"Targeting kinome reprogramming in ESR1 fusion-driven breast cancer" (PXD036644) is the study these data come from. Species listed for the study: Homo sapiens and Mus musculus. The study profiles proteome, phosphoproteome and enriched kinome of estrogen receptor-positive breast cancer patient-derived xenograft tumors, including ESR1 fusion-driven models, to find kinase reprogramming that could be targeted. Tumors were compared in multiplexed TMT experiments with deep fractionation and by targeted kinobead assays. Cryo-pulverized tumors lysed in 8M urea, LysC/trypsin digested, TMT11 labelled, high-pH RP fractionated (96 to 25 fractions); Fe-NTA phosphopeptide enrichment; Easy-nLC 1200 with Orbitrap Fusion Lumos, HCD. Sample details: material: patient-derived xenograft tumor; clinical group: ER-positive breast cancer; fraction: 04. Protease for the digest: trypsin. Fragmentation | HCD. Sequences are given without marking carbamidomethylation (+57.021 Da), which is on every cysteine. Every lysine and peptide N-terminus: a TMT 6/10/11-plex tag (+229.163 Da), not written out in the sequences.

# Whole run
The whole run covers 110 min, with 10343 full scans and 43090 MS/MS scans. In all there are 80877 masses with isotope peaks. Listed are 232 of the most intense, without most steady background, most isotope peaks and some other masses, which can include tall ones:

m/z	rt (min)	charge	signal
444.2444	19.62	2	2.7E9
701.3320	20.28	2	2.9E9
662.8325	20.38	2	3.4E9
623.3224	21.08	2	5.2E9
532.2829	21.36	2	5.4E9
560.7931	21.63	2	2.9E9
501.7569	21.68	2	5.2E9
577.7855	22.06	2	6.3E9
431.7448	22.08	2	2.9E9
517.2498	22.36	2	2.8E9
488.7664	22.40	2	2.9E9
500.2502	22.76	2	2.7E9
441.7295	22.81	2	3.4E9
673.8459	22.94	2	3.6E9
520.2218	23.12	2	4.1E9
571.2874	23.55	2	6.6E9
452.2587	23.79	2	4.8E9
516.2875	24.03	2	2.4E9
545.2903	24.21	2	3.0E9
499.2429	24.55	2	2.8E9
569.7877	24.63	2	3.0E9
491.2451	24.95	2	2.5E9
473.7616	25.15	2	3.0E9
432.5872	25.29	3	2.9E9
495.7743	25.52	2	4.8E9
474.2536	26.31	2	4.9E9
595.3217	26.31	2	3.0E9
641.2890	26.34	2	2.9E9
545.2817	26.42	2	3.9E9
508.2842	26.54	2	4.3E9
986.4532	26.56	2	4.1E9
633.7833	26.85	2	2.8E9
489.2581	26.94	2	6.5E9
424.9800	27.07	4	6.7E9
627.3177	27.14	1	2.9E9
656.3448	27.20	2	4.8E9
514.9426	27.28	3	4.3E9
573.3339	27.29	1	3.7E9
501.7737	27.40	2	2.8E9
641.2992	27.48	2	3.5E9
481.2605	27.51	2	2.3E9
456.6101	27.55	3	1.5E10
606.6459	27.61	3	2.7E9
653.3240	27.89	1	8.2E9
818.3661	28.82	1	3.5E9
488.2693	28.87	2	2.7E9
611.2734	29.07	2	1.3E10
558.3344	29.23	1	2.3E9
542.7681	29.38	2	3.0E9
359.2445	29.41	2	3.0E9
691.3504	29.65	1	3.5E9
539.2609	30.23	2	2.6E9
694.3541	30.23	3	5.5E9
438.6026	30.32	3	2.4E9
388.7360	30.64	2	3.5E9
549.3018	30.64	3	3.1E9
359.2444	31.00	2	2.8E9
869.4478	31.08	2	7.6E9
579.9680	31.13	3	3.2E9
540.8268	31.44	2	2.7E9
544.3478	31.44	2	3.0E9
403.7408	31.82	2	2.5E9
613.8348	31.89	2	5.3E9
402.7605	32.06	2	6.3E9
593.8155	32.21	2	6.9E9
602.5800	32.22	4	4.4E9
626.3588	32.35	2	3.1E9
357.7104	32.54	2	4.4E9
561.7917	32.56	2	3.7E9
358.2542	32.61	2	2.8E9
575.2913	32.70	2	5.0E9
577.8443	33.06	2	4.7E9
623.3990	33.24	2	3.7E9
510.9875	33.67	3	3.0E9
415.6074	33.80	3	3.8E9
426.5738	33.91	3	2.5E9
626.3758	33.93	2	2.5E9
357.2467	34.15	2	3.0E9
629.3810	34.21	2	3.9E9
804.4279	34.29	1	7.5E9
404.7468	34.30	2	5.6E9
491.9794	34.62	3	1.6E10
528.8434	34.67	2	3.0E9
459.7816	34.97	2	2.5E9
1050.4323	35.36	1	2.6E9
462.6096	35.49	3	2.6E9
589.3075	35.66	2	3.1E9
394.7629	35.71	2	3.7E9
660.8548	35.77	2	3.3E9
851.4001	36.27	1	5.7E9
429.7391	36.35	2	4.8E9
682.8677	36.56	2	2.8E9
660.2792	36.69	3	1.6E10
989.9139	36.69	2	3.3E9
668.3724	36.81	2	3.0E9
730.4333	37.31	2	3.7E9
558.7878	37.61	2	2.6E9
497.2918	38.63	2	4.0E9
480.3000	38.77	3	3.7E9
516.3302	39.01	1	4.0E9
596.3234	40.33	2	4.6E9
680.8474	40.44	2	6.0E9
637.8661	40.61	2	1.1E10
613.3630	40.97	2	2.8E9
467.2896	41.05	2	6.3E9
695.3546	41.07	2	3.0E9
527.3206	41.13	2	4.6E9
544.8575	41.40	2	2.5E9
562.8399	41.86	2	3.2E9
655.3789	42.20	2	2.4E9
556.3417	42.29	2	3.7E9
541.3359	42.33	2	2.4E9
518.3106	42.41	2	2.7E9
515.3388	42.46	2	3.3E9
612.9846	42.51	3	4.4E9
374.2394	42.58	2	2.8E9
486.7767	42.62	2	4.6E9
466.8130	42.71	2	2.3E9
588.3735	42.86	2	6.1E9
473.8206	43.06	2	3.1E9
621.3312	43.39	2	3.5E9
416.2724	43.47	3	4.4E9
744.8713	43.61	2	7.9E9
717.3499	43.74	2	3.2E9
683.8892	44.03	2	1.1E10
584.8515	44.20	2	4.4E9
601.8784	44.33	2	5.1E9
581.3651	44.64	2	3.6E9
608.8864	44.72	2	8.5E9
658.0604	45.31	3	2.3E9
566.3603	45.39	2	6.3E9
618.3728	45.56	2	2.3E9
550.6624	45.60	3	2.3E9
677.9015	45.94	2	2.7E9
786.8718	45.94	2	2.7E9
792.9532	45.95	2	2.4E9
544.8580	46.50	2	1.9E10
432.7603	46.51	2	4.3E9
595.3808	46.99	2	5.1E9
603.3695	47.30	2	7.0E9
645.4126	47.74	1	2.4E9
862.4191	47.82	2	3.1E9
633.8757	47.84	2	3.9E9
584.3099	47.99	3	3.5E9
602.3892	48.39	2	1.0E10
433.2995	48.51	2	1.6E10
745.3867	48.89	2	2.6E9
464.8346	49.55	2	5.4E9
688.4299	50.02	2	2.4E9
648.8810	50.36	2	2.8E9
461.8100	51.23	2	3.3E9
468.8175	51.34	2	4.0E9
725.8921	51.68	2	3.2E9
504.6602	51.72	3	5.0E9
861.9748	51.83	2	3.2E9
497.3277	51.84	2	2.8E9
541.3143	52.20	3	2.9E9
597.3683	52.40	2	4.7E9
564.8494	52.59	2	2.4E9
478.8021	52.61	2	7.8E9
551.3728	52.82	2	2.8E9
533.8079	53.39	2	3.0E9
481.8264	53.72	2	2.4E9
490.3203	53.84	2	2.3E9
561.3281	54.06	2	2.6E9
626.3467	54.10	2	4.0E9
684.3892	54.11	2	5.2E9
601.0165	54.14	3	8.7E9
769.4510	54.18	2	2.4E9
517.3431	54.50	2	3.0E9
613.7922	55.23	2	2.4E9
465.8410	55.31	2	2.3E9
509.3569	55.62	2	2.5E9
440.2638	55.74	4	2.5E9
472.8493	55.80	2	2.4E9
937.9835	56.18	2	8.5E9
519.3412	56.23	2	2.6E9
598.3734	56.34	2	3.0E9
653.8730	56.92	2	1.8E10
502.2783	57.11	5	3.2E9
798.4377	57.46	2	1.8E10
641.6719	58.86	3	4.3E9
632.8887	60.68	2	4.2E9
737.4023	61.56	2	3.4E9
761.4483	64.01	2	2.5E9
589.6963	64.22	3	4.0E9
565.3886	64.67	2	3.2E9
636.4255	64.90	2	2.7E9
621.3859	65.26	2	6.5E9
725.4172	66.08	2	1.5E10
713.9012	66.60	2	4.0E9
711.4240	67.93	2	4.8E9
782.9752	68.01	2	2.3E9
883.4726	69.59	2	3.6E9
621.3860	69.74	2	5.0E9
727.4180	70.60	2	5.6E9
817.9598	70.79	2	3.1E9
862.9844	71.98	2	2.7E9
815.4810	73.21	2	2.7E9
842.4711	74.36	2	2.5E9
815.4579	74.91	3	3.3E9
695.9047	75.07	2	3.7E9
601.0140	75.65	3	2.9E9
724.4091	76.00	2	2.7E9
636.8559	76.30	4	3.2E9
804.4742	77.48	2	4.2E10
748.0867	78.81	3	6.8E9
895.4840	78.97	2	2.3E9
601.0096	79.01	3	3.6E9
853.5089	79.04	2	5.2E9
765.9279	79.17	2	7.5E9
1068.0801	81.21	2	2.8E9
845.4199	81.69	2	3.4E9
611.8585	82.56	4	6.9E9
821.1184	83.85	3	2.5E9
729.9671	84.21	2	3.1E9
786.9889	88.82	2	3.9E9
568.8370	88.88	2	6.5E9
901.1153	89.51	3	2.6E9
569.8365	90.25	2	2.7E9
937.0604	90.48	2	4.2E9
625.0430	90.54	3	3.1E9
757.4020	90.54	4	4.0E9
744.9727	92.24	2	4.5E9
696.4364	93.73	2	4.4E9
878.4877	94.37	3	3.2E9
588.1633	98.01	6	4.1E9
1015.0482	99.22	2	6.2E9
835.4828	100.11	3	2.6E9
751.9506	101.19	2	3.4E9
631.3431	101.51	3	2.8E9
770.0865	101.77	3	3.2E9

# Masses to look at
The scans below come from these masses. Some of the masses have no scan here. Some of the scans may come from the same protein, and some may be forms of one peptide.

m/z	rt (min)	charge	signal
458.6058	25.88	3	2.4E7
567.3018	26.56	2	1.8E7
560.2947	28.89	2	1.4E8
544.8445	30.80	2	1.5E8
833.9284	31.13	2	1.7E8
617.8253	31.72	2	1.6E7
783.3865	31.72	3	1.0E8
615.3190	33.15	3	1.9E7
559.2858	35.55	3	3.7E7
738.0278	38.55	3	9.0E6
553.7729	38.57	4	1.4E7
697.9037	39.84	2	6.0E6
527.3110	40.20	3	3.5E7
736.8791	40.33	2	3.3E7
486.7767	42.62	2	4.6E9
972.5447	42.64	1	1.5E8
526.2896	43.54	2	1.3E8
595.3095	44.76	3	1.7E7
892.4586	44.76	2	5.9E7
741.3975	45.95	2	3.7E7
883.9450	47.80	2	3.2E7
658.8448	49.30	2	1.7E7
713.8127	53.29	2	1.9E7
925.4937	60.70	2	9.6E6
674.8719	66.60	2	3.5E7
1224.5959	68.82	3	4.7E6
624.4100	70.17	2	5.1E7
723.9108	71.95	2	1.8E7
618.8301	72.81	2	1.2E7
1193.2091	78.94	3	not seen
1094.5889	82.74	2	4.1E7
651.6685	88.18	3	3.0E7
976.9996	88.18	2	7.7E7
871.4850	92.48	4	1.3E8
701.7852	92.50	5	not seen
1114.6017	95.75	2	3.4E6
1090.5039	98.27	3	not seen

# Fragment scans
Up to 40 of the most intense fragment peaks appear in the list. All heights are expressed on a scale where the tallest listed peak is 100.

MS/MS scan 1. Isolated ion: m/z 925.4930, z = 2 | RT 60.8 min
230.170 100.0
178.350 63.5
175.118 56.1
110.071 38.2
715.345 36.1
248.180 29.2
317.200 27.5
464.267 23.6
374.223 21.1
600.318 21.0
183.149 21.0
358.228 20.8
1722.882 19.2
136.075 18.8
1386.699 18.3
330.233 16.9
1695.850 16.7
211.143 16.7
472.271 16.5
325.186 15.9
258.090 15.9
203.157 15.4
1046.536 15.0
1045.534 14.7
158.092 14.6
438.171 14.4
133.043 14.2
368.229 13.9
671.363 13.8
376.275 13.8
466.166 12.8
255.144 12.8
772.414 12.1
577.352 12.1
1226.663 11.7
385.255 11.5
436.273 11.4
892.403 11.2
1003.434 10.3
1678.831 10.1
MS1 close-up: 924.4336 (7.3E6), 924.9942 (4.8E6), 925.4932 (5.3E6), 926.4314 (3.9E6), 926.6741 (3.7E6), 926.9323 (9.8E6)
Leading candidate: QNAQTMAYNITPLR (85%)
From: Cold shock domain-containing protein E1 (CSDE1, O75534, Homo sapiens)
Fragment assignments: 175.118 y1, 385.255 y3, 358.228 b1, 472.271 b2, 671.363 b4, 772.414 b5, 158.092 y1-NH3, 368.229 y3-NH3, 330.233 a1, 136.075 Y immonium, 230.170 intact tag

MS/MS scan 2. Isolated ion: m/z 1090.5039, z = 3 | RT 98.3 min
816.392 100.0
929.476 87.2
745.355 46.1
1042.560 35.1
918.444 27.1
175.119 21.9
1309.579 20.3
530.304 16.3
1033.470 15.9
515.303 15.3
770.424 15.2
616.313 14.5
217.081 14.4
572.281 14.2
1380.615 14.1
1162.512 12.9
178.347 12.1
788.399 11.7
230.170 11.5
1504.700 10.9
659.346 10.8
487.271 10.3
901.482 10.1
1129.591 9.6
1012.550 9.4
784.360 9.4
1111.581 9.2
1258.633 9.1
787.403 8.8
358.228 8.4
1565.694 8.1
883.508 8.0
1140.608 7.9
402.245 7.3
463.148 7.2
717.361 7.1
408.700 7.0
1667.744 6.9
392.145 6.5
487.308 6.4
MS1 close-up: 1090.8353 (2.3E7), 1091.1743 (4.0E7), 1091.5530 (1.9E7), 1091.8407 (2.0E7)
Leading candidate: QEEEALLSEMDVTGQAFEDMQEQNIR (99%)
From: E3 ubiquitin-protein ligase BRE1A (RNF20, Q5VTR2, Homo sapiens)
Fragment assignments: 175.119 y1, 402.245 y3, 530.304 y4, 659.346 y5, 787.403 y6, 918.444 y7, 1033.470 y8, 1162.512 y9, 1309.579 y10, 1380.615 y11, 1565.694 y13, 358.228 b1, 487.271 b2, 616.313 b3, 745.355 b4, 816.392 b5, 929.476 b6, 1042.560 b7, 1129.591 b8, 1258.633 b9, 1504.700 b11, 1111.581 b8-H2O, 717.361 a4, 788.399 a5, 901.482 a6, 217.081 SE internal, 392.145 FED internal, 463.148 SEMD internal, 230.170 intact tag

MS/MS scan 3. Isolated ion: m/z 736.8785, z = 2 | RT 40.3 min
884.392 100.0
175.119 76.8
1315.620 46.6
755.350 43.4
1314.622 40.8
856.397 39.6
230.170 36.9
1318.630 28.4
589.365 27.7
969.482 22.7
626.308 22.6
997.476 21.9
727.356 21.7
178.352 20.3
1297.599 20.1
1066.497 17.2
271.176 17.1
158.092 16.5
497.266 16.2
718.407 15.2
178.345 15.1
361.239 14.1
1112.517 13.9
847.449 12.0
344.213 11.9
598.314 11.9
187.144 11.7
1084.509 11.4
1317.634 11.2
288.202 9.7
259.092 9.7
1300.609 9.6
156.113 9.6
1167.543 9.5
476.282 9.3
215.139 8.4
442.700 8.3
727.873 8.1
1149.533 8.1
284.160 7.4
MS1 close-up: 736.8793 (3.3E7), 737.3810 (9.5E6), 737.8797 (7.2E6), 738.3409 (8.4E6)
Leading candidate: NH[Oxidation]EEEISTLR (90%)
From: Keratin, type I cytoskeletal 19 (KRT19, P08727, Homo sapiens) (or a close relative)
Fragment assignments: 175.119 y1, 288.202 y2, 476.282 y4, 589.365 y5, 718.407 y6, 847.449 y7, 344.213 b1, 497.266 b2, 626.308 b3, 755.350 b4, 884.392 b5, 442.700 b5^2, 997.476 b6, 1084.509 b7, 158.092 y1-NH3, 271.176 y2-NH3, 1112.517 y9-NH3, 1066.497 b7-H2O, 1167.543 b8-H2O, 598.314 a3, 727.356 a4, 856.397 a5, 969.482 a6, 727.873 p-H2O^2, 187.144 TL-CO internal, 215.139 TL internal, 259.092 EE internal, 230.170 intact tag

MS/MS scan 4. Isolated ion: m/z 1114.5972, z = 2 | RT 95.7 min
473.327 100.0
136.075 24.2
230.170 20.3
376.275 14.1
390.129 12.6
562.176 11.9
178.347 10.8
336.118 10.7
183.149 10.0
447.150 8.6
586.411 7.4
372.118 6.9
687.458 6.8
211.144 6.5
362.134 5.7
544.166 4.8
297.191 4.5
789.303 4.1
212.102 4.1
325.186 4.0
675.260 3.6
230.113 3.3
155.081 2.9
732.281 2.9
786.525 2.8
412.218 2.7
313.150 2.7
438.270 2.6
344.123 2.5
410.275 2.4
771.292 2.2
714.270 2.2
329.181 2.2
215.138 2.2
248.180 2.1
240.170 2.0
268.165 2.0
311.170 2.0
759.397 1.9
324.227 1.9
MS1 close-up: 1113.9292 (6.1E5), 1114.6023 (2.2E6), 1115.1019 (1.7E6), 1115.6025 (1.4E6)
Leading candidate: none found

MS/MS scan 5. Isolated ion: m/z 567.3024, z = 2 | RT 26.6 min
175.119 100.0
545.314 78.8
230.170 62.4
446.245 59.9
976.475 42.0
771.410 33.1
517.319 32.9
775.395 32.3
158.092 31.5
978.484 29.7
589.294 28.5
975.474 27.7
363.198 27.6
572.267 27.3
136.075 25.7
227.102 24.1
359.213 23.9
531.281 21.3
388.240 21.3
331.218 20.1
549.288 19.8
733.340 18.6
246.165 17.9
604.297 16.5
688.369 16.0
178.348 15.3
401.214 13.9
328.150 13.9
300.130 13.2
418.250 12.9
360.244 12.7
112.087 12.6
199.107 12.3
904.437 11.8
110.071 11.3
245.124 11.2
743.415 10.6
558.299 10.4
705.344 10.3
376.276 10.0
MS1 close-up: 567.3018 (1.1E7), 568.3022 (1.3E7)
Leading candidate: ESVPETSR (95%)
From: Solute carrier family 12 member 6 (SLC12A6, Q9UHW9, Homo sapiens)
Fragment assignments: 175.119 y1, 363.198 y3, 589.294 y5, 688.369 y6, 775.395 y7, 359.213 b1, 446.245 b2, 545.314 b3, 771.410 b5, 158.092 y1-NH3, 245.124 y2-NH3, 572.267 y5-NH3, 331.218 a1, 418.250 a2, 517.319 a3, 743.415 a5, 558.299 p-H2O^2, 199.107 PE-CO internal, 227.102 PE internal, 328.150 PET internal, 112.087 R-NH3 immonium, 230.170 intact tag

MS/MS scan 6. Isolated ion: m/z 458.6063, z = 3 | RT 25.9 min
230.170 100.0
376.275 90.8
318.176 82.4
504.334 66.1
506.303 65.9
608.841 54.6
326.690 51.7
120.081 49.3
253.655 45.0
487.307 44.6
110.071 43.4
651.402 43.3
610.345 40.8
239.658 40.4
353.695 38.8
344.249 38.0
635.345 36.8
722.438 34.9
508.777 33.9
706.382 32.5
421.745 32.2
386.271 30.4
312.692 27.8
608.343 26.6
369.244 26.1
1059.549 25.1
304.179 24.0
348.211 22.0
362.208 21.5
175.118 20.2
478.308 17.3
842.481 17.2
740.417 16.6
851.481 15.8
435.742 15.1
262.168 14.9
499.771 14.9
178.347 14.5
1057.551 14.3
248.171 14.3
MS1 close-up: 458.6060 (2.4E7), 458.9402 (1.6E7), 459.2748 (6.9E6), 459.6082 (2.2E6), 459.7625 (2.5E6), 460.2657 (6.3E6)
Leading candidate: RHEAFQK (99%)
From: Spectrin beta chain, non-erythrocytic 2 (SPTBN2, O15020, Homo sapiens)
Fragment assignments: 376.275 y1, 504.334 y2, 651.402 y3, 722.438 y4, 851.481 y5, 386.271 b1, 262.168 b2^2, 326.690 b3^2, 362.208 b4^2, 435.742 b5^2, 499.771 b6^2, 487.307 y2-NH3, 506.303 b2-NH3, 253.655 b2-NH3^2, 635.345 b3-NH3, 318.176 b3-NH3^2, 706.382 b4-NH3, 353.695 b4-NH3^2, 110.071 H immonium, 120.081 F immonium, 230.170 intact tag

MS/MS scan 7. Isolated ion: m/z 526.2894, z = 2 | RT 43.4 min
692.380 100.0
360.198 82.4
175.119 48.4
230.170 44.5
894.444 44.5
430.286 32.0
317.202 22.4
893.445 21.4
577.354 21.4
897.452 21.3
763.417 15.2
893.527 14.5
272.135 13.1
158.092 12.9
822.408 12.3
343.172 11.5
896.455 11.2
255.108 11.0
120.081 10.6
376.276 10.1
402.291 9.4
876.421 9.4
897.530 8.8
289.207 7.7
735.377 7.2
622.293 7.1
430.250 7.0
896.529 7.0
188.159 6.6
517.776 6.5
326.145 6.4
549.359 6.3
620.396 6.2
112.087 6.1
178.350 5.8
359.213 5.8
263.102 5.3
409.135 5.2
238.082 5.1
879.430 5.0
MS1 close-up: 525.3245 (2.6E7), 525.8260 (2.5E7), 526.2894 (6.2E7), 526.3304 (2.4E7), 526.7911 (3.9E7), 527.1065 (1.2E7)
Leading candidate: SLFDANR (99%)
From: Spectrin beta chain, non-erythrocytic 2 (SPTBN2, O15020, Homo sapiens)
Fragment assignments: 175.119 y1, 360.198 y3, 622.293 y5, 735.377 y6, 317.202 b1, 430.286 b2, 577.354 b3, 692.380 b4, 763.417 b5, 158.092 y1-NH3, 272.135 y2-NH3, 343.172 y3-NH3, 289.207 a1, 402.291 a2, 549.359 a3, 517.776 p-NH3^2, 263.102 FD internal, 112.087 R-NH3 immonium, 120.081 F immonium, 230.170 intact tag

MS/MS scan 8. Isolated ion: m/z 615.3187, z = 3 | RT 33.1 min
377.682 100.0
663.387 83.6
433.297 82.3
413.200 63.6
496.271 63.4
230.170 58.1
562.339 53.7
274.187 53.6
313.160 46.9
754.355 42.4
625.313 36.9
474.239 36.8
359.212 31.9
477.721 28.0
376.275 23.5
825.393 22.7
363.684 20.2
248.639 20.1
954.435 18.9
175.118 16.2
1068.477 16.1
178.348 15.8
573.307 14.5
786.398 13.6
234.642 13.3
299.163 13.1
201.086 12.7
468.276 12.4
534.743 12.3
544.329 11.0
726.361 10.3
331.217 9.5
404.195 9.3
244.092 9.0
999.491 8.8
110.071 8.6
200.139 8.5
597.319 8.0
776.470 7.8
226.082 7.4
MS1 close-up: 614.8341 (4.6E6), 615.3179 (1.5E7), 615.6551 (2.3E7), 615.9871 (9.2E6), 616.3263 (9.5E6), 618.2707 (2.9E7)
Leading candidate: EHEEAENITEGK (99%)
From: Solute carrier family 12 member 6 (SLC12A6, Q9UHW9, Homo sapiens)
Fragment assignments: 376.275 y1, 433.297 y2, 562.339 y3, 663.387 y4, 776.470 y5, 359.212 b1, 496.271 b2, 248.639 b2^2, 625.313 b3, 313.160 b3^2, 754.355 b4, 377.682 b4^2, 825.393 b5, 413.200 b5^2, 954.435 b6, 477.721 b6^2, 1068.477 b7, 534.743 b7^2, 544.329 y3-H2O, 404.195 b5-H2O^2, 331.217 a1, 468.276 a2, 597.319 a3, 726.361 a4, 201.086 EA internal, 226.082 EN-H2O internal, 244.092 EN internal, 110.071 H immonium, 230.170 intact tag

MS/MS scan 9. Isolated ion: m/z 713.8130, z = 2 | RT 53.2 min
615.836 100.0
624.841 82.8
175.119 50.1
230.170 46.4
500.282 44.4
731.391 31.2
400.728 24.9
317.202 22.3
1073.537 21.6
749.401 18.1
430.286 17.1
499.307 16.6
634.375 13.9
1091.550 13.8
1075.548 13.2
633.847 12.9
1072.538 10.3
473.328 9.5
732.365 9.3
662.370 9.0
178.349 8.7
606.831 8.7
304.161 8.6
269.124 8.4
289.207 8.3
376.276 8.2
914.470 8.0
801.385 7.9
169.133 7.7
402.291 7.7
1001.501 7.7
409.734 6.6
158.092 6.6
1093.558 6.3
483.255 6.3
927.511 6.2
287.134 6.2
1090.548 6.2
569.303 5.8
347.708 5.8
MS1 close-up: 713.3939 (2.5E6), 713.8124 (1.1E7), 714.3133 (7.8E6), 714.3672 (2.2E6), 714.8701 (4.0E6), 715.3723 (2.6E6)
Leading candidate: no confident match

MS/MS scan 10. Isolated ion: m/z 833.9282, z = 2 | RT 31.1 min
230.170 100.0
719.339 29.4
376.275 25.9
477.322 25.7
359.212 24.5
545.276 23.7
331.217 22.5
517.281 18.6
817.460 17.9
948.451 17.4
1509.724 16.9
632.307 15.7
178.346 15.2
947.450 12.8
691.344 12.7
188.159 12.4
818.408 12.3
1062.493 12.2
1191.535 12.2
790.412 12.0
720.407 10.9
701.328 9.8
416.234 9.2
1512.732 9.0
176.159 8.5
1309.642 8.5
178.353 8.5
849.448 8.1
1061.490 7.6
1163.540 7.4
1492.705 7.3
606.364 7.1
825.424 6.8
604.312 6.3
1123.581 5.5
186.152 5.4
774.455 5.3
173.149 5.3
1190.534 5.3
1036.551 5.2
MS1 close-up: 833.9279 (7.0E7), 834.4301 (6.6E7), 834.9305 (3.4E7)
Leading candidate: EGESSVENETK (99%)
From: Caveolae-associated protein 2 (Cavin2, Q63918, Mus musculus)
Fragment assignments: 376.275 y1, 477.322 y2, 606.364 y3, 720.407 y4, 849.448 y5, 359.212 b1, 416.234 b2, 545.276 b3, 632.307 b4, 719.339 b5, 818.408 b6, 947.450 b7, 1061.490 b8, 1190.534 b9, 701.328 b5-H2O, 331.217 a1, 517.281 a3, 604.312 a4, 691.344 a5, 790.412 a6, 230.170 intact tag

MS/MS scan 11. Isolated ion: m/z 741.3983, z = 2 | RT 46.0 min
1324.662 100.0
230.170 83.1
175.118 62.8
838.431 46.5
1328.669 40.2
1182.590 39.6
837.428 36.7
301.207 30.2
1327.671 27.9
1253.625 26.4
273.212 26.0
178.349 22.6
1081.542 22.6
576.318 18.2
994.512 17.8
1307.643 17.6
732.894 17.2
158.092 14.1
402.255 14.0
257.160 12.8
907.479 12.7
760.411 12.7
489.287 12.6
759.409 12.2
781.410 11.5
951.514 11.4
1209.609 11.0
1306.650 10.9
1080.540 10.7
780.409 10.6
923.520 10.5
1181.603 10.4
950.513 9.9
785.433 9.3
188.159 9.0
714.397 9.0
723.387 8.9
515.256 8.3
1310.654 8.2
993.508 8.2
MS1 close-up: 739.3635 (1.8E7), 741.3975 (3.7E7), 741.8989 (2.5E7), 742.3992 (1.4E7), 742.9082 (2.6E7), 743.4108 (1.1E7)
Leading candidate: ATSSFGGLGGGSVR (99%)
From: Keratin, type I cytoskeletal 19 (KRT19, P08727, Homo sapiens) (or a close relative)
Fragment assignments: 175.118 y1, 759.409 y9, 993.508 y11, 1080.540 y12, 301.207 b1, 402.255 b2, 489.287 b3, 576.318 b4, 723.387 b5, 780.409 b6, 837.428 b7, 950.513 b8, 158.092 y1-NH3, 257.160 y2-NH3, 515.256 y6-NH3, 273.212 a1, 230.170 intact tag, 951.514 b8 iso1

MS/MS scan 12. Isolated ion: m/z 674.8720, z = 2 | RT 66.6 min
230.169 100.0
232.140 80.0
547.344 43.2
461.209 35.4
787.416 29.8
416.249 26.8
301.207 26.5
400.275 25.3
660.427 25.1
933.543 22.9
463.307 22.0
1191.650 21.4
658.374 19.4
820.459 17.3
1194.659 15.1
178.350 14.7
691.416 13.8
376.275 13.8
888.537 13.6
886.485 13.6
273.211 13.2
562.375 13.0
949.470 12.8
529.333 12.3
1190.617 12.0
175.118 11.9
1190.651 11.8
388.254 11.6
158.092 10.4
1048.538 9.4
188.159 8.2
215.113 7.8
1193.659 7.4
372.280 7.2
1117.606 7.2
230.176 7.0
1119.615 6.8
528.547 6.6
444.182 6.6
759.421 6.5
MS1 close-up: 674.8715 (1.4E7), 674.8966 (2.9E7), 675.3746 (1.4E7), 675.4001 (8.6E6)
Leading candidate: AVFILDNDGR (99%)
From: Coatomer subunit zeta-2 (COPZ2, Q9P299, Homo sapiens)
Fragment assignments: 175.118 y1, 232.140 y2, 461.209 y4, 949.470 y8, 1048.538 y9, 301.207 b1, 400.275 b2, 547.344 b3, 660.427 b4, 888.537 b6, 1117.606 b8, 158.092 y1-NH3, 215.113 y2-NH3, 444.182 y4-NH3, 529.333 b3-H2O, 273.211 a1, 372.280 a2, 230.169 intact tag
Looks chimeric with: WLEEVSK [z=2] - 376.275 y1, 463.307 y2, 562.375 y3, 658.374 b3, 691.416 y4, 787.416 b4, 820.459 y5, 886.485 b5, 933.543 y6

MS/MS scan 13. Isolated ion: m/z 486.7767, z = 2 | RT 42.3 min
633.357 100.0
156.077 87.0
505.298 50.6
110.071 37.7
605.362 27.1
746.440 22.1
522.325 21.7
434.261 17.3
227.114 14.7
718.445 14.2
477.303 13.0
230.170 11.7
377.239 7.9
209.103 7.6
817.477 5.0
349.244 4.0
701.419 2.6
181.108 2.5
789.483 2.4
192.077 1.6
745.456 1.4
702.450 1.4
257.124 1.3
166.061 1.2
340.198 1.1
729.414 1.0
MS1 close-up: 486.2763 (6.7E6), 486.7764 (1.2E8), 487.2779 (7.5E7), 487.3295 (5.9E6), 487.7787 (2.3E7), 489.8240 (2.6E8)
Leading candidate: FGAQLAH (99%)
From: Keratin, type I cytoskeletal 19 (KRT19, P08727, Homo sapiens) (or a close relative)
Fragment assignments: 156.077 y1, 227.114 y2, 340.198 y3, 377.239 b1, 434.261 b2, 505.298 b3, 633.357 b4, 746.440 b5, 817.477 b6, 209.103 y2-H2O, 729.414 b5-NH3, 349.244 a1, 477.303 a3, 605.362 a4, 718.445 a5, 789.483 a6, 257.124 GAQ internal, 110.071 H immonium, 230.170 intact tag

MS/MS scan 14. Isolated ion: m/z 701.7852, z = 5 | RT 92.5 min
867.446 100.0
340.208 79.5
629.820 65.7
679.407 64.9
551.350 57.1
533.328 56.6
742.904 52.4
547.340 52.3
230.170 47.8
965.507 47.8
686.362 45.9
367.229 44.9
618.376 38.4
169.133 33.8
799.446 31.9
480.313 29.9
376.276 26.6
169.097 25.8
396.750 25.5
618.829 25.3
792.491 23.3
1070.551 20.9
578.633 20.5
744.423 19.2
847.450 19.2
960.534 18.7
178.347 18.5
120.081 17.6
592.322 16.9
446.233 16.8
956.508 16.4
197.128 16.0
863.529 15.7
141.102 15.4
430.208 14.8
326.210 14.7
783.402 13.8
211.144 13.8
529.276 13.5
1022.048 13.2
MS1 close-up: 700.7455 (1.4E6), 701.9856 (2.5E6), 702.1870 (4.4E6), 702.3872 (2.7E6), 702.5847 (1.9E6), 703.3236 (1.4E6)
Leading candidate: none found

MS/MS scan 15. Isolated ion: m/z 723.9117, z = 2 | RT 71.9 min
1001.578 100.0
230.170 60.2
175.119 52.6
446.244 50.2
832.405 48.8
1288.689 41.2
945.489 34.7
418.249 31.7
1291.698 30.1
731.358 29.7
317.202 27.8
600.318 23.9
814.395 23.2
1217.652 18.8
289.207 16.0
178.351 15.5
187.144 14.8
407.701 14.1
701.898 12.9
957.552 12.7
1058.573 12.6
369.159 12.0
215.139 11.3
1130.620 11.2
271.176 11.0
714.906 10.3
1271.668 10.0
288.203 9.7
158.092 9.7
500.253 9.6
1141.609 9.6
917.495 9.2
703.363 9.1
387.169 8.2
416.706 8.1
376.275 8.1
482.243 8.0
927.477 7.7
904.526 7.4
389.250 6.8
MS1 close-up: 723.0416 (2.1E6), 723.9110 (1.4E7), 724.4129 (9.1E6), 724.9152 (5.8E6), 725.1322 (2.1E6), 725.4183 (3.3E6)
Leading candidate: SEPGMTLLTIR (99%)
From: Axin interactor, dorsalization-associated protein (AIDA, Q96BJ3, Homo sapiens)
Fragment assignments: 175.119 y1, 288.203 y2, 389.250 y3, 904.526 y8, 1001.578 y9, 1130.620 y10, 317.202 b1, 446.244 b2, 600.318 b4, 731.358 b5, 832.405 b6, 945.489 b7, 1058.573 b8, 158.092 y1-NH3, 271.176 y2-NH3, 814.395 b6-H2O, 927.477 b7-H2O, 1141.609 b9-H2O, 289.207 a1, 418.249 a2, 703.363 a5, 917.495 a7, 714.906 p-H2O^2, 187.144 TL-CO internal, 215.139 TL internal, 387.169 PGMT internal, 500.253 PGMTL internal, 230.170 intact tag

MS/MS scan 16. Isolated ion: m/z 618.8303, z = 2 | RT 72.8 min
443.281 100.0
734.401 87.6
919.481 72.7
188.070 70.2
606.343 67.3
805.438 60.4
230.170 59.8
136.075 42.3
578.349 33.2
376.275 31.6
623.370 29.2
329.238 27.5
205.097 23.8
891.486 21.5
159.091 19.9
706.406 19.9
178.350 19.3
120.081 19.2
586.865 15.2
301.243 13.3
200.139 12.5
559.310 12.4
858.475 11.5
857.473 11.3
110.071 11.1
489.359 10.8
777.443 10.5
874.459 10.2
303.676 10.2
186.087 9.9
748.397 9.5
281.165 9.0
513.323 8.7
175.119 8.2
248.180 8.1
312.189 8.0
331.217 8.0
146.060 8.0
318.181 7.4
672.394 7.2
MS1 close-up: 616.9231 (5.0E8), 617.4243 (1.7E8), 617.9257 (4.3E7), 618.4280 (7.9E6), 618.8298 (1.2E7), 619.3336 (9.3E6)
Leading candidate: VNYQANIW (99%)
From: S-methyl-5'-thioadenosine phosphorylase (Mtap, Q9CQ65, Mus musculus)
Fragment assignments: 205.097 y1, 318.181 y2, 329.238 b1, 443.281 b2, 606.343 b3, 734.401 b4, 805.438 b5, 919.481 b6, 301.243 a1, 578.349 a3, 706.406 a4, 777.443 a5, 891.486 a6, 186.087 AN internal, 136.075 Y immonium, 159.091 W immonium, 230.170 intact tag

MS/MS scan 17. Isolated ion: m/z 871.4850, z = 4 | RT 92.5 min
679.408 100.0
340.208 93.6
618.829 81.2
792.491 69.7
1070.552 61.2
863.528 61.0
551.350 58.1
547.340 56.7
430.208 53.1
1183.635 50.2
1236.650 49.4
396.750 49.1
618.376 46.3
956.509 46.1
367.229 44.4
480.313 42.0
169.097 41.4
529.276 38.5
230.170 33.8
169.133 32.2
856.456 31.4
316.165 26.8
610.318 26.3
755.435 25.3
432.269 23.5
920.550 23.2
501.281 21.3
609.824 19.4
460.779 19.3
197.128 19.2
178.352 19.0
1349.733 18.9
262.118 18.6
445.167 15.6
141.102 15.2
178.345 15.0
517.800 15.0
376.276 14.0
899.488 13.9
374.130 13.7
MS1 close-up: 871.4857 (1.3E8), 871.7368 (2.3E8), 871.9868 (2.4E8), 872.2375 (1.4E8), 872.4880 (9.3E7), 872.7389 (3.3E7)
Leading candidate: HIAQLAGNSDLILPVPAFNVINGGSHAGNK (99%)
From: Gamma-enolase (ENO2, P09104, Homo sapiens)
Fragment assignments: 376.276 y1, 547.340 y3, 618.376 y4, 755.435 y5, 899.488 y7, 956.509 y8, 1070.552 y9, 1183.635 y10, 856.456 y15^2, 367.229 b1, 480.313 b2, 551.350 b3, 679.408 b4, 340.208 b4^2, 792.491 b5, 396.750 b5^2, 863.528 b6, 432.269 b6^2, 920.550 b7, 460.779 b7^2, 517.800 b8^2, 1236.650 b10, 618.829 b10^2, 1349.733 b11, 609.824 b10-H2O^2, 610.318 b10-NH3^2, 141.102 PA-CO internal, 169.097 PA internal, 169.133 PV-CO internal, 197.128 PV internal, 262.118 FN internal, 316.165 PAF internal, 374.130 GNSD internal, 430.208 PAFN internal, 529.276 PAFNV internal, 230.170 intact tag

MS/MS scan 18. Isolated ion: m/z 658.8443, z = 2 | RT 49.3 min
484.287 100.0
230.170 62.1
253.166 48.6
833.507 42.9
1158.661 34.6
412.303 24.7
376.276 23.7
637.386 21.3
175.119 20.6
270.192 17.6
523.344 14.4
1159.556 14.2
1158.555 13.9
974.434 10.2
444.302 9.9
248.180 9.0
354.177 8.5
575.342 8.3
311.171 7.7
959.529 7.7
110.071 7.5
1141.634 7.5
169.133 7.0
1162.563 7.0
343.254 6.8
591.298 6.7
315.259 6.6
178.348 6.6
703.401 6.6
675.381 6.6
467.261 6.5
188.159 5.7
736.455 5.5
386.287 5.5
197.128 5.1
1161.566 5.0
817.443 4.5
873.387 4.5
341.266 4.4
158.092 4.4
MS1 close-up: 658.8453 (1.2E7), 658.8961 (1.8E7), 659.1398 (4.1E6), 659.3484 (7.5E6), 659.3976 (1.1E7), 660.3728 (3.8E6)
Leading candidate: LTMQNLN[Ammonia-loss]DR (35%)
From: Keratin, type I cytoskeletal 19 (KRT19, P08727, Homo sapiens) (or a close relative), if the peptide is right
Fragment assignments: 175.119 y1, 873.387 y7, 974.434 y8, 343.254 b1, 444.302 b2, 575.342 b3, 703.401 b4, 817.443 b5, 158.092 y1-NH3, 315.259 a1, 230.170 intact tag

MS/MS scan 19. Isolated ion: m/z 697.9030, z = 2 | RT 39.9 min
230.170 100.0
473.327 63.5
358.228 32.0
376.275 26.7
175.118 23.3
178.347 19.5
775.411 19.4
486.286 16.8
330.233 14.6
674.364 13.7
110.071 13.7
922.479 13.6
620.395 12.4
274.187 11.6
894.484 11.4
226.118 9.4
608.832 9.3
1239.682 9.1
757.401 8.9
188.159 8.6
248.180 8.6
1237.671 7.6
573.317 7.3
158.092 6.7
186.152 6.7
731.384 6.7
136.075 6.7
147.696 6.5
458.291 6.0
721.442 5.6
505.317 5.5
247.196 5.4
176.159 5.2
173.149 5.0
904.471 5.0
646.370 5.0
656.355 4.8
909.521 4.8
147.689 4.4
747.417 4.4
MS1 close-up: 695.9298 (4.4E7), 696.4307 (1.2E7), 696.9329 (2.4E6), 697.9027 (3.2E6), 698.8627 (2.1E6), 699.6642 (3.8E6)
Leading candidate: QQSTTFPK (99%)
From: Zinc finger protein 644 (ZNF644, Q9H582, Homo sapiens)
Fragment assignments: 376.275 y1, 473.327 y2, 620.395 y3, 721.442 y4, 909.521 y6, 358.228 b1, 486.286 b2, 573.317 b3, 674.364 b4, 775.411 b5, 922.479 b6, 656.355 b4-H2O, 757.401 b5-H2O, 904.471 b6-H2O, 330.233 a1, 458.291 a2, 646.370 a4, 747.417 a5, 894.484 a6, 230.170 intact tag

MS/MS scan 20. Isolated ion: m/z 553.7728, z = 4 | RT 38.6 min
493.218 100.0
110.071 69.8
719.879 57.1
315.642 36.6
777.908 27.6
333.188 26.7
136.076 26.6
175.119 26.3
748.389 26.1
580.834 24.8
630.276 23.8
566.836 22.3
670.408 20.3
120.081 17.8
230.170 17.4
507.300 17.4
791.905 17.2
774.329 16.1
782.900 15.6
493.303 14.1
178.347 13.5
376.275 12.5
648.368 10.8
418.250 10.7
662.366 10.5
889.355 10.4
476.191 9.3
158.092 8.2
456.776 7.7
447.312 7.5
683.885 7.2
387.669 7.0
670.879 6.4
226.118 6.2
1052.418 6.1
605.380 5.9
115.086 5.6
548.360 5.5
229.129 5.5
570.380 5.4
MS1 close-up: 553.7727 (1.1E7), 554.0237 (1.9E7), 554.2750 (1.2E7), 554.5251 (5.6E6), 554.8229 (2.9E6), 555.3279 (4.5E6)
Leading candidate: TSLRPQTFYDGSHCSAR (99%)
From: S-methyl-5'-thioadenosine phosphorylase (Mtap, Q9CQ65, Mus musculus)
Fragment assignments: 175.119 y1, 333.188 y3, 493.218 y4, 630.276 y5, 315.642 y5^2, 774.329 y7, 387.669 y7^2, 889.355 y8, 1052.418 y9, 418.250 b2, 456.776 b6^2, 507.300 b7^2, 580.834 b8^2, 662.366 b9^2, 719.879 b10^2, 748.389 b11^2, 791.905 b12^2, 158.092 y1-NH3, 229.129 y2-NH3, 476.191 y4-NH3, 670.408 b4-NH3, 782.900 b12-H2O^2, 226.118 PQ internal, 110.071 H immonium, 120.081 F immonium, 136.076 Y immonium, 230.170 intact tag

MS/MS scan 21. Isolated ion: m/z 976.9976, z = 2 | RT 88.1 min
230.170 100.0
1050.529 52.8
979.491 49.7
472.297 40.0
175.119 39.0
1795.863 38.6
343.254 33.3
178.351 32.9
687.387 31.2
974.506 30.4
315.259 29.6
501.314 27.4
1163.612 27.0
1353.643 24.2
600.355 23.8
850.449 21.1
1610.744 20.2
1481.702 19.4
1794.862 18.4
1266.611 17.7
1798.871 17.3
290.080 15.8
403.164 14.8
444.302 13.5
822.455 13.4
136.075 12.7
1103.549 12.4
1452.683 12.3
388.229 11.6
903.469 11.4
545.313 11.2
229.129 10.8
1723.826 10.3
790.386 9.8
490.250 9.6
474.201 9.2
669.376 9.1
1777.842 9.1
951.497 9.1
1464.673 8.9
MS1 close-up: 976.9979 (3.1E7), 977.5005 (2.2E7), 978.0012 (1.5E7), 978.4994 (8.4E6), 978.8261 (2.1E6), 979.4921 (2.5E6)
Leading candidate: LEQSYEALCELAAAR (99%)
From: Spectrin beta chain, non-erythrocytic 2 (SPTBN2, O15020, Homo sapiens)
Fragment assignments: 175.119 y1, 388.229 y4, 501.314 y5, 790.386 y7, 903.469 y8, 974.506 y9, 1103.549 y10, 1266.611 y11, 1353.643 y12, 1481.702 y13, 1610.744 y14, 343.254 b1, 472.297 b2, 600.355 b3, 687.387 b4, 850.449 b5, 979.491 b6, 1050.529 b7, 1163.612 b8, 1452.683 b10, 229.129 y2-NH3, 1464.673 y13-NH3, 669.376 b4-H2O, 315.259 a1, 444.302 a2, 822.455 a5, 951.497 a6, 290.080 CE internal, 403.164 LCE internal, 474.201 EALC internal, 136.075 Y immonium, 230.170 intact tag

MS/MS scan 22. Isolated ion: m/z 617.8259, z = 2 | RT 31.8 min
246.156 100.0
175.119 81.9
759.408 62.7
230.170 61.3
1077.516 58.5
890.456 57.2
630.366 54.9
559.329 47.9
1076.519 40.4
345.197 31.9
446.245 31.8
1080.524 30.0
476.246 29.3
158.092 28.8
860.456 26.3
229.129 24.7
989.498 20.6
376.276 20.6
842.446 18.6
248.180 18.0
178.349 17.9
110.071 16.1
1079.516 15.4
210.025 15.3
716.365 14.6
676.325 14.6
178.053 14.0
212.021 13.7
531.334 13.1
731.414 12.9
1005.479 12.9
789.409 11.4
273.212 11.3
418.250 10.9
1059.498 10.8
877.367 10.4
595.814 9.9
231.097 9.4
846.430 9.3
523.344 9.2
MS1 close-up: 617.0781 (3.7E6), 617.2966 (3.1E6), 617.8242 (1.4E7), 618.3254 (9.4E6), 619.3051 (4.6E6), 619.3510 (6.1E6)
Leading candidate: DTLAETEAR (99%)
From: Keratin, type I cytoskeletal 19 (KRT19, P08727, Homo sapiens) (or a close relative)
Fragment assignments: 175.119 y1, 246.156 y2, 476.246 y4, 676.325 y6, 789.409 y7, 890.456 y8, 345.197 b1, 446.245 b2, 559.329 b3, 630.366 b4, 759.408 b5, 860.456 b6, 989.498 b7, 158.092 y1-NH3, 229.129 y2-NH3, 842.446 b6-H2O, 418.250 a2, 531.334 a3, 731.414 a5, 231.097 ET internal, 230.170 intact tag

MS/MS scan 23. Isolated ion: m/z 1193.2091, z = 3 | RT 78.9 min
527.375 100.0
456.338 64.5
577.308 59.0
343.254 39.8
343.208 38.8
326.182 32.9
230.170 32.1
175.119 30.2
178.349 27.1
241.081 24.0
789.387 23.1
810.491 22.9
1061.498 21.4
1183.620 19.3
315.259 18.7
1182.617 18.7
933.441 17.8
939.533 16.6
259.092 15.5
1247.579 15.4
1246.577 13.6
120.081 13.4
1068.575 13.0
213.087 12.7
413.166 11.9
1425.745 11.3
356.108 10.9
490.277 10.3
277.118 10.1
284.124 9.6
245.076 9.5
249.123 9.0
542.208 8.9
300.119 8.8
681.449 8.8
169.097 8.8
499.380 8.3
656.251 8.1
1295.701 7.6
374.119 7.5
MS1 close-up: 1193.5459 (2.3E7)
Leading candidate: ILAPGEEENLEFEEDEEEGGAGAGSPDSFPAR (99%)
From: Axin interactor, dorsalization-associated protein (AIDA, Q96BJ3, Homo sapiens)
Fragment assignments: 175.119 y1, 343.208 y3, 490.277 y4, 577.308 y5, 789.387 y7, 933.441 y9, 1061.498 y11, 1246.577 y14, 343.254 b1, 456.338 b2, 527.375 b3, 681.449 b5, 810.491 b6, 939.533 b7, 1068.575 b8, 1182.617 b9, 1295.701 b10, 326.182 y3-NH3, 315.259 a1, 499.380 a3, 169.097 AP internal, 213.087 PD internal, 241.081 EE-H2O internal, 245.076 ED internal, 249.123 EF-CO internal, 259.092 EE internal, 277.118 EF internal, 284.124 PGE internal, 300.119 SPD internal, 356.108 EED-H2O internal, 374.119 EED internal, 413.166 PGEE internal, 542.208 PGEEE internal, 656.251 PGEEEN internal, 120.081 F immonium, 230.170 intact tag, 1183.620 b9 iso1, 1247.579 y14 iso1

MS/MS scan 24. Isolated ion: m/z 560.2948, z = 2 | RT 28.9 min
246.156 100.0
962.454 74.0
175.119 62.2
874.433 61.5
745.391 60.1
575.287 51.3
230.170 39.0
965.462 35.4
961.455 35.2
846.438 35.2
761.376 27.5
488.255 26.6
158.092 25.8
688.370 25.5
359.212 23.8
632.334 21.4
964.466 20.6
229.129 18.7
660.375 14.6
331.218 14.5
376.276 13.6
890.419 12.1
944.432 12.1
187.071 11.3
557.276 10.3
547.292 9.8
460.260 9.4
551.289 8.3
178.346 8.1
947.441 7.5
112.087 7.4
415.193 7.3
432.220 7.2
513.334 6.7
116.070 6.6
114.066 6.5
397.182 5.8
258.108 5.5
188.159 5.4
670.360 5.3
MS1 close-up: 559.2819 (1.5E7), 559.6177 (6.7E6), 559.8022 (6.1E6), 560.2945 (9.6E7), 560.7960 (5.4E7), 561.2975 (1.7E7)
Leading candidate: EESLGEAR (99%)
From: Spectrin beta chain, non-erythrocytic 2 (SPTBN2, O15020, Homo sapiens)
Fragment assignments: 175.119 y1, 246.156 y2, 432.220 y4, 632.334 y6, 761.376 y7, 359.212 b1, 488.255 b2, 575.287 b3, 688.370 b4, 745.391 b5, 874.433 b6, 158.092 y1-NH3, 229.129 y2-NH3, 415.193 y4-NH3, 557.276 b3-H2O, 670.360 b4-H2O, 331.218 a1, 460.260 a2, 547.292 a3, 660.375 a4, 846.438 a6, 551.289 p-H2O^2, 187.071 GE internal, 258.108 GEA internal, 112.087 R-NH3 immonium, 230.170 intact tag

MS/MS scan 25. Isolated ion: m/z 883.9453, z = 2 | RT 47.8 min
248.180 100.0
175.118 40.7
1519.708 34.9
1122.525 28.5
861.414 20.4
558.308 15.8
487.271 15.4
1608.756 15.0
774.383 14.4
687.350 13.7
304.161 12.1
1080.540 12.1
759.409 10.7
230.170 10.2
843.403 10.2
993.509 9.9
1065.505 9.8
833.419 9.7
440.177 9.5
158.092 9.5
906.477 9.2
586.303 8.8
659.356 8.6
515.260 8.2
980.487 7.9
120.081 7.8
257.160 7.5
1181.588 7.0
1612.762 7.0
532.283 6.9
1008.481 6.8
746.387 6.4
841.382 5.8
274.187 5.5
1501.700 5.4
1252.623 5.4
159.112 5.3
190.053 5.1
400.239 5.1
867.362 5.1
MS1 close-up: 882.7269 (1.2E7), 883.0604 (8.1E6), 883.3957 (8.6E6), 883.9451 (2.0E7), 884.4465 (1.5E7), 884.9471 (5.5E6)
Compared with scan 11, the neutral mass is about 285.09 Da heavier. The peaks in common include that scan's y1, y9, y11 and y12. Shifted by that mass: that scan's b1 to 586.303 (b4 here), b2 to 687.350 (b5 here), b3 to 774.383 (b6 here), b4 to 861.414 (b7 here), b5 to 1008.481 (b8 here).
Leading candidate: Q[Ammonia-loss]SSATSSFGGLGGGSVR (70%)
From: Keratin, type I cytoskeletal 19 (KRT19, P08727, Homo sapiens) (or a close relative), if the peptide is right
Fragment assignments: 175.118 y1, 274.187 y2, 532.283 y6, 759.409 y9, 906.477 y10, 993.509 y11, 1080.540 y12, 1181.588 y13, 1252.623 y14, 515.260 b3, 586.303 b4, 687.350 b5, 774.383 b6, 861.414 b7, 1008.481 b8, 1065.505 b9, 1122.525 b10, 158.092 y1-NH3, 257.160 y2-NH3, 843.403 b7-H2O, 400.239 a2, 487.271 a3, 558.308 a4, 659.356 a5, 746.387 a6, 833.419 a7, 980.487 a8, 120.081 F immonium, 230.170 intact tag

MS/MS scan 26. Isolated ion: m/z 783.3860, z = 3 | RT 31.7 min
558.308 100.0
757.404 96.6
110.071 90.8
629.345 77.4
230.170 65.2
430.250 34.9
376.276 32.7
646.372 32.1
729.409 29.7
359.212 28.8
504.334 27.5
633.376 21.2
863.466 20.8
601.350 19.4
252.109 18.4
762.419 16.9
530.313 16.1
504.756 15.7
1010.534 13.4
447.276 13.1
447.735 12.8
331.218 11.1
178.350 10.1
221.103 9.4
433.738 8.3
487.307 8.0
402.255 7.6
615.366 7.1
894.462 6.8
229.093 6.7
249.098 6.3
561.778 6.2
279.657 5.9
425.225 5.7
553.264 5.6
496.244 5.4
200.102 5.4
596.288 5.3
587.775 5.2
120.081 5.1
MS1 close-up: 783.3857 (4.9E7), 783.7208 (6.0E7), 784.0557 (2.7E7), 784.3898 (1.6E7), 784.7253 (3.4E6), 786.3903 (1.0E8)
Leading candidate: EAQAQHNNSEFTEEQK (99%)
From: Axin interactor, dorsalization-associated protein (AIDA, Q96BJ3, Homo sapiens)
Fragment assignments: 376.276 y1, 504.334 y2, 633.376 y3, 762.419 y4, 863.466 y5, 1010.534 y6, 359.212 b1, 430.250 b2, 558.308 b3, 629.345 b4, 757.404 b5, 894.462 b6, 447.735 b6^2, 504.756 b7^2, 561.778 b8^2, 487.307 y2-NH3, 615.366 y3-H2O, 496.244 b7-NH3^2, 553.264 b8-NH3^2, 596.288 b9-H2O^2, 331.218 a1, 402.255 a2, 530.313 a3, 601.350 a4, 729.409 a5, 200.102 AQ internal, 229.093 NN internal, 252.109 HN internal, 110.071 H immonium, 120.081 F immonium, 230.170 intact tag

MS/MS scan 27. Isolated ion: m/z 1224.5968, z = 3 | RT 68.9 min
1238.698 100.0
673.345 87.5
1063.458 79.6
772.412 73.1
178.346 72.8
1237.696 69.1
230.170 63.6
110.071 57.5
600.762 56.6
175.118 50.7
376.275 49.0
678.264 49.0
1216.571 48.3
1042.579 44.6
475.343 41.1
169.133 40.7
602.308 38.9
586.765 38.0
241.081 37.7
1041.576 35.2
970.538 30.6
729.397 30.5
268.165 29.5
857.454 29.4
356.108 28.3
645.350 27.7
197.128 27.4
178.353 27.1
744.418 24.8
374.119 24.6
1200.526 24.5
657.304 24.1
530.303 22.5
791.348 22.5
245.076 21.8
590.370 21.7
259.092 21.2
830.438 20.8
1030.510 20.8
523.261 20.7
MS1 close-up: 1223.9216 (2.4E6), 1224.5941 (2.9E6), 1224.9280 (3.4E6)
Leading candidate: GNNSAVGSNADLTIEEDEEEEPVALQQAQQVR isolated at M+2 (90%)
From: Caveolae-associated protein 2 (Cavin2, Q63918, Mus musculus)
Fragment assignments: 175.118 y1, 530.303 y4, 729.397 y6, 857.454 y7, 970.538 y8, 1041.576 y9, 1237.696 y11, 602.308 b4, 673.345 b5, 772.412 b6, 1030.510 b9, 1216.571 b11, 645.350 a5, 744.418 a6, 268.165 PVA internal, 356.108 EED-H2O internal, 374.119 EED internal, 230.170 intact tag, 1042.579 y9 iso1, 1238.698 y11 iso1

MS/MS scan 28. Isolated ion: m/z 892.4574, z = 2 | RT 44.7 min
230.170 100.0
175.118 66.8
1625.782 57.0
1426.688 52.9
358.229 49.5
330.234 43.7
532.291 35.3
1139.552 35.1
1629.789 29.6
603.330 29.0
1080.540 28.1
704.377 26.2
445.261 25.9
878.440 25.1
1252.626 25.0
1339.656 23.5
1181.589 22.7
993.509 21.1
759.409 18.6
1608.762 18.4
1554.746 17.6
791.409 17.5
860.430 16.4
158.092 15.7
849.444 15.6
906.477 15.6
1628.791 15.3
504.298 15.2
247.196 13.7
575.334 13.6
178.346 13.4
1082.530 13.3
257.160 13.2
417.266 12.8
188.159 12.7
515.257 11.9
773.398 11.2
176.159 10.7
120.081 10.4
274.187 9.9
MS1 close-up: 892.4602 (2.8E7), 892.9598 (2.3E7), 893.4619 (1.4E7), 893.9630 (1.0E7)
Compared with scan 11, this peptide measures about 302.12 Da heavier. Recurring here: scan 11's y1, y9, y11 and y12. Moved by the same mass: that scan's b1 to 603.330 (b4 here), b2 to 704.377 (b5 here), b3 to 791.409 (b6 here), b4 to 878.440 (b7 here), b6 to 1082.530 (b9 here).
Leading candidate: QSSATSSFGGLGGGSVR (99%)
From: Keratin, type I cytoskeletal 19 (KRT19, P08727, Homo sapiens) (or a close relative)
Fragment assignments: 175.118 y1, 274.187 y2, 759.409 y9, 906.477 y10, 993.509 y11, 1080.540 y12, 1181.589 y13, 1339.656 y15, 1426.688 y16, 358.229 b1, 445.261 b2, 532.291 b3, 603.330 b4, 704.377 b5, 791.409 b6, 878.440 b7, 1082.530 b9, 1139.552 b10, 1252.626 b11, 158.092 y1-NH3, 257.160 y2-NH3, 773.398 b6-H2O, 860.430 b7-H2O, 330.234 a1, 417.266 a2, 504.298 a3, 575.334 a4, 120.081 F immonium, 230.170 intact tag

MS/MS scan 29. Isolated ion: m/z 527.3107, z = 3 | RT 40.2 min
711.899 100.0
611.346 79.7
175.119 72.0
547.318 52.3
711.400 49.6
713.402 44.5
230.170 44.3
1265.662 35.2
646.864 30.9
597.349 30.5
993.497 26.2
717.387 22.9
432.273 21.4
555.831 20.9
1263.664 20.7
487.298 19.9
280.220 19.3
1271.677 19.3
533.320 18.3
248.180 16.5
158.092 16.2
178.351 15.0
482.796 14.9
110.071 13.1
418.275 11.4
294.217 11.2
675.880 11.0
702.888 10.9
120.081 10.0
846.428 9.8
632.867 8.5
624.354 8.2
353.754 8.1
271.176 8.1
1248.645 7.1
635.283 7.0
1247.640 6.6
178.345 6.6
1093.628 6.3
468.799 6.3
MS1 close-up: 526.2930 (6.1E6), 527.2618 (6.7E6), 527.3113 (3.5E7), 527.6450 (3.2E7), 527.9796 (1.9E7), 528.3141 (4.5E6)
Leading candidate: KFETEQALR (99%)
From: Keratin, type I cytoskeletal 19 (KRT19, P08727, Homo sapiens) (or a close relative)
Fragment assignments: 175.119 y1, 487.298 y4, 717.387 y6, 846.428 y7, 993.497 y8, 294.217 b1^2, 432.273 b3^2, 482.796 b4^2, 1093.628 b5, 547.318 b5^2, 611.346 b6^2, 646.864 b7^2, 158.092 y1-NH3, 271.176 y2-NH3, 120.081 F immonium, 230.170 intact tag

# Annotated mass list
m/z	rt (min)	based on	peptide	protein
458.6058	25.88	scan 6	RHEAFQK	SPTBN2
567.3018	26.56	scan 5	ESVPETSR	SLC12A6
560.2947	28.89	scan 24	EESLGEAR	SPTBN2
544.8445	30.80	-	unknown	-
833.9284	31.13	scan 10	EGESSVENETK	Cavin2
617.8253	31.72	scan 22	DTLAETEAR	KRT19 (or a close relative)
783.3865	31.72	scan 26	EAQAQHNNSEFTEEQK	AIDA
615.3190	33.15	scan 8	EHEEAENITEGK	SLC12A6
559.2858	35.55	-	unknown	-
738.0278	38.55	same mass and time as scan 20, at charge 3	TSLRPQTFYDGSHCSAR	Mtap
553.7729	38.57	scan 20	TSLRPQTFYDGSHCSAR	Mtap
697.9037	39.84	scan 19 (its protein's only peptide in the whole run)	QQSTTFPK	ZNF644 (rests on one peptide)
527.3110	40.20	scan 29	KFETEQALR	KRT19 (or a close relative)
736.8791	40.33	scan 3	NH[Oxidation]EEEISTLR	KRT19 (or a close relative)
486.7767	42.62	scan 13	FGAQLAH	KRT19 (or a close relative)
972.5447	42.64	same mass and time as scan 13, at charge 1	FGAQLAH	KRT19 (or a close relative)
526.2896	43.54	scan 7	SLFDANR	SPTBN2
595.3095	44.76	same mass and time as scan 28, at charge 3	QSSATSSFGGLGGGSVR	KRT19 (or a close relative)
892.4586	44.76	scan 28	QSSATSSFGGLGGGSVR	KRT19 (or a close relative)
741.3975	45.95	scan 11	ATSSFGGLGGGSVR	KRT19 (or a close relative)
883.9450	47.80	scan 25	Q[Ammonia-loss]SSATSSFGGLGGGSVR (uncertain)	KRT19 (or a close relative), if the peptide is right
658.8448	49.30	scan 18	LTMQNLN[Ammonia-loss]DR (only a guess)	KRT19 (or a close relative), if the peptide is right
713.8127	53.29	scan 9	unknown	-
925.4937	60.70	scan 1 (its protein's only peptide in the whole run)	QNAQTMAYNITPLR	CSDE1 (rests on one peptide)
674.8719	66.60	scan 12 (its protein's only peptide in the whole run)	AVFILDNDGR	COPZ2 (rests on one peptide)
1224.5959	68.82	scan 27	GNNSAVGSNADLTIEEDEEEEPVALQQAQQVR isolated at M+2	Cavin2
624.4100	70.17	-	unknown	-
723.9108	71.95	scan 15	SEPGMTLLTIR	AIDA
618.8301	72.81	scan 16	VNYQANIW	Mtap
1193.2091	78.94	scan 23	ILAPGEEENLEFEEDEEEGGAGAGSPDSFPAR	AIDA
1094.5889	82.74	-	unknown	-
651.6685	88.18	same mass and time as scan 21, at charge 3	LEQSYEALCELAAAR	SPTBN2
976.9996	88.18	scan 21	LEQSYEALCELAAAR	SPTBN2
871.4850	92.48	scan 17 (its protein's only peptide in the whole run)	HIAQLAGNSDLILPVPAFNVINGGSHAGNK	ENO2 (rests on one peptide)
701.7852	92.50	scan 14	unknown	-
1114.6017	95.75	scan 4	unknown	-
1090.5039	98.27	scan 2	QEEEALLSEMDVTGQAFEDMQEQNIR	RNF20

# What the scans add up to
- Scans 3, 11, 13, 22, 28 and 29: 6 peptides of Keratin, type I cytoskeletal 19 (KRT19, P08727, Homo sapiens). These scans cover residues 8-24, 168-176, 217-226 and 322-337 of its 400 residues. 1 of the peptides could also come from a close relative. Scans 18 and 25 may belong here too.
- Scans 5 and 8: 2 peptides of Solute carrier family 12 member 6 (SLC12A6, Q9UHW9, Homo sapiens). These scans cover residues 49-56 and 165-176 of its 1150 residues.
- Scans 6, 7, 21 and 24: 4 peptides of Spectrin beta chain, non-erythrocytic 2 (SPTBN2, O15020, Homo sapiens). These scans cover residues 619-633, 1058-1065, 1378-1384 and 2054-2060 of its 2390 residues.
- Scans 10 and 27: 2 peptides of Caveolae-associated protein 2 (Cavin2, Q63918, Mus musculus). These scans cover residues 304-314 and 356-387 of its 418 residues.
- Scans 15, 23 and 26: 3 peptides of Axin interactor, dorsalization-associated protein (AIDA, Q96BJ3, Homo sapiens). These scans cover residues 45-60, 120-151 and 162-172 of its 306 residues.
- Scans 16 and 20: 2 peptides of S-methyl-5'-thioadenosine phosphorylase (Mtap, Q9CQ65, Mus musculus). These scans cover residues 72-79 and 117-133 of its 283 residues.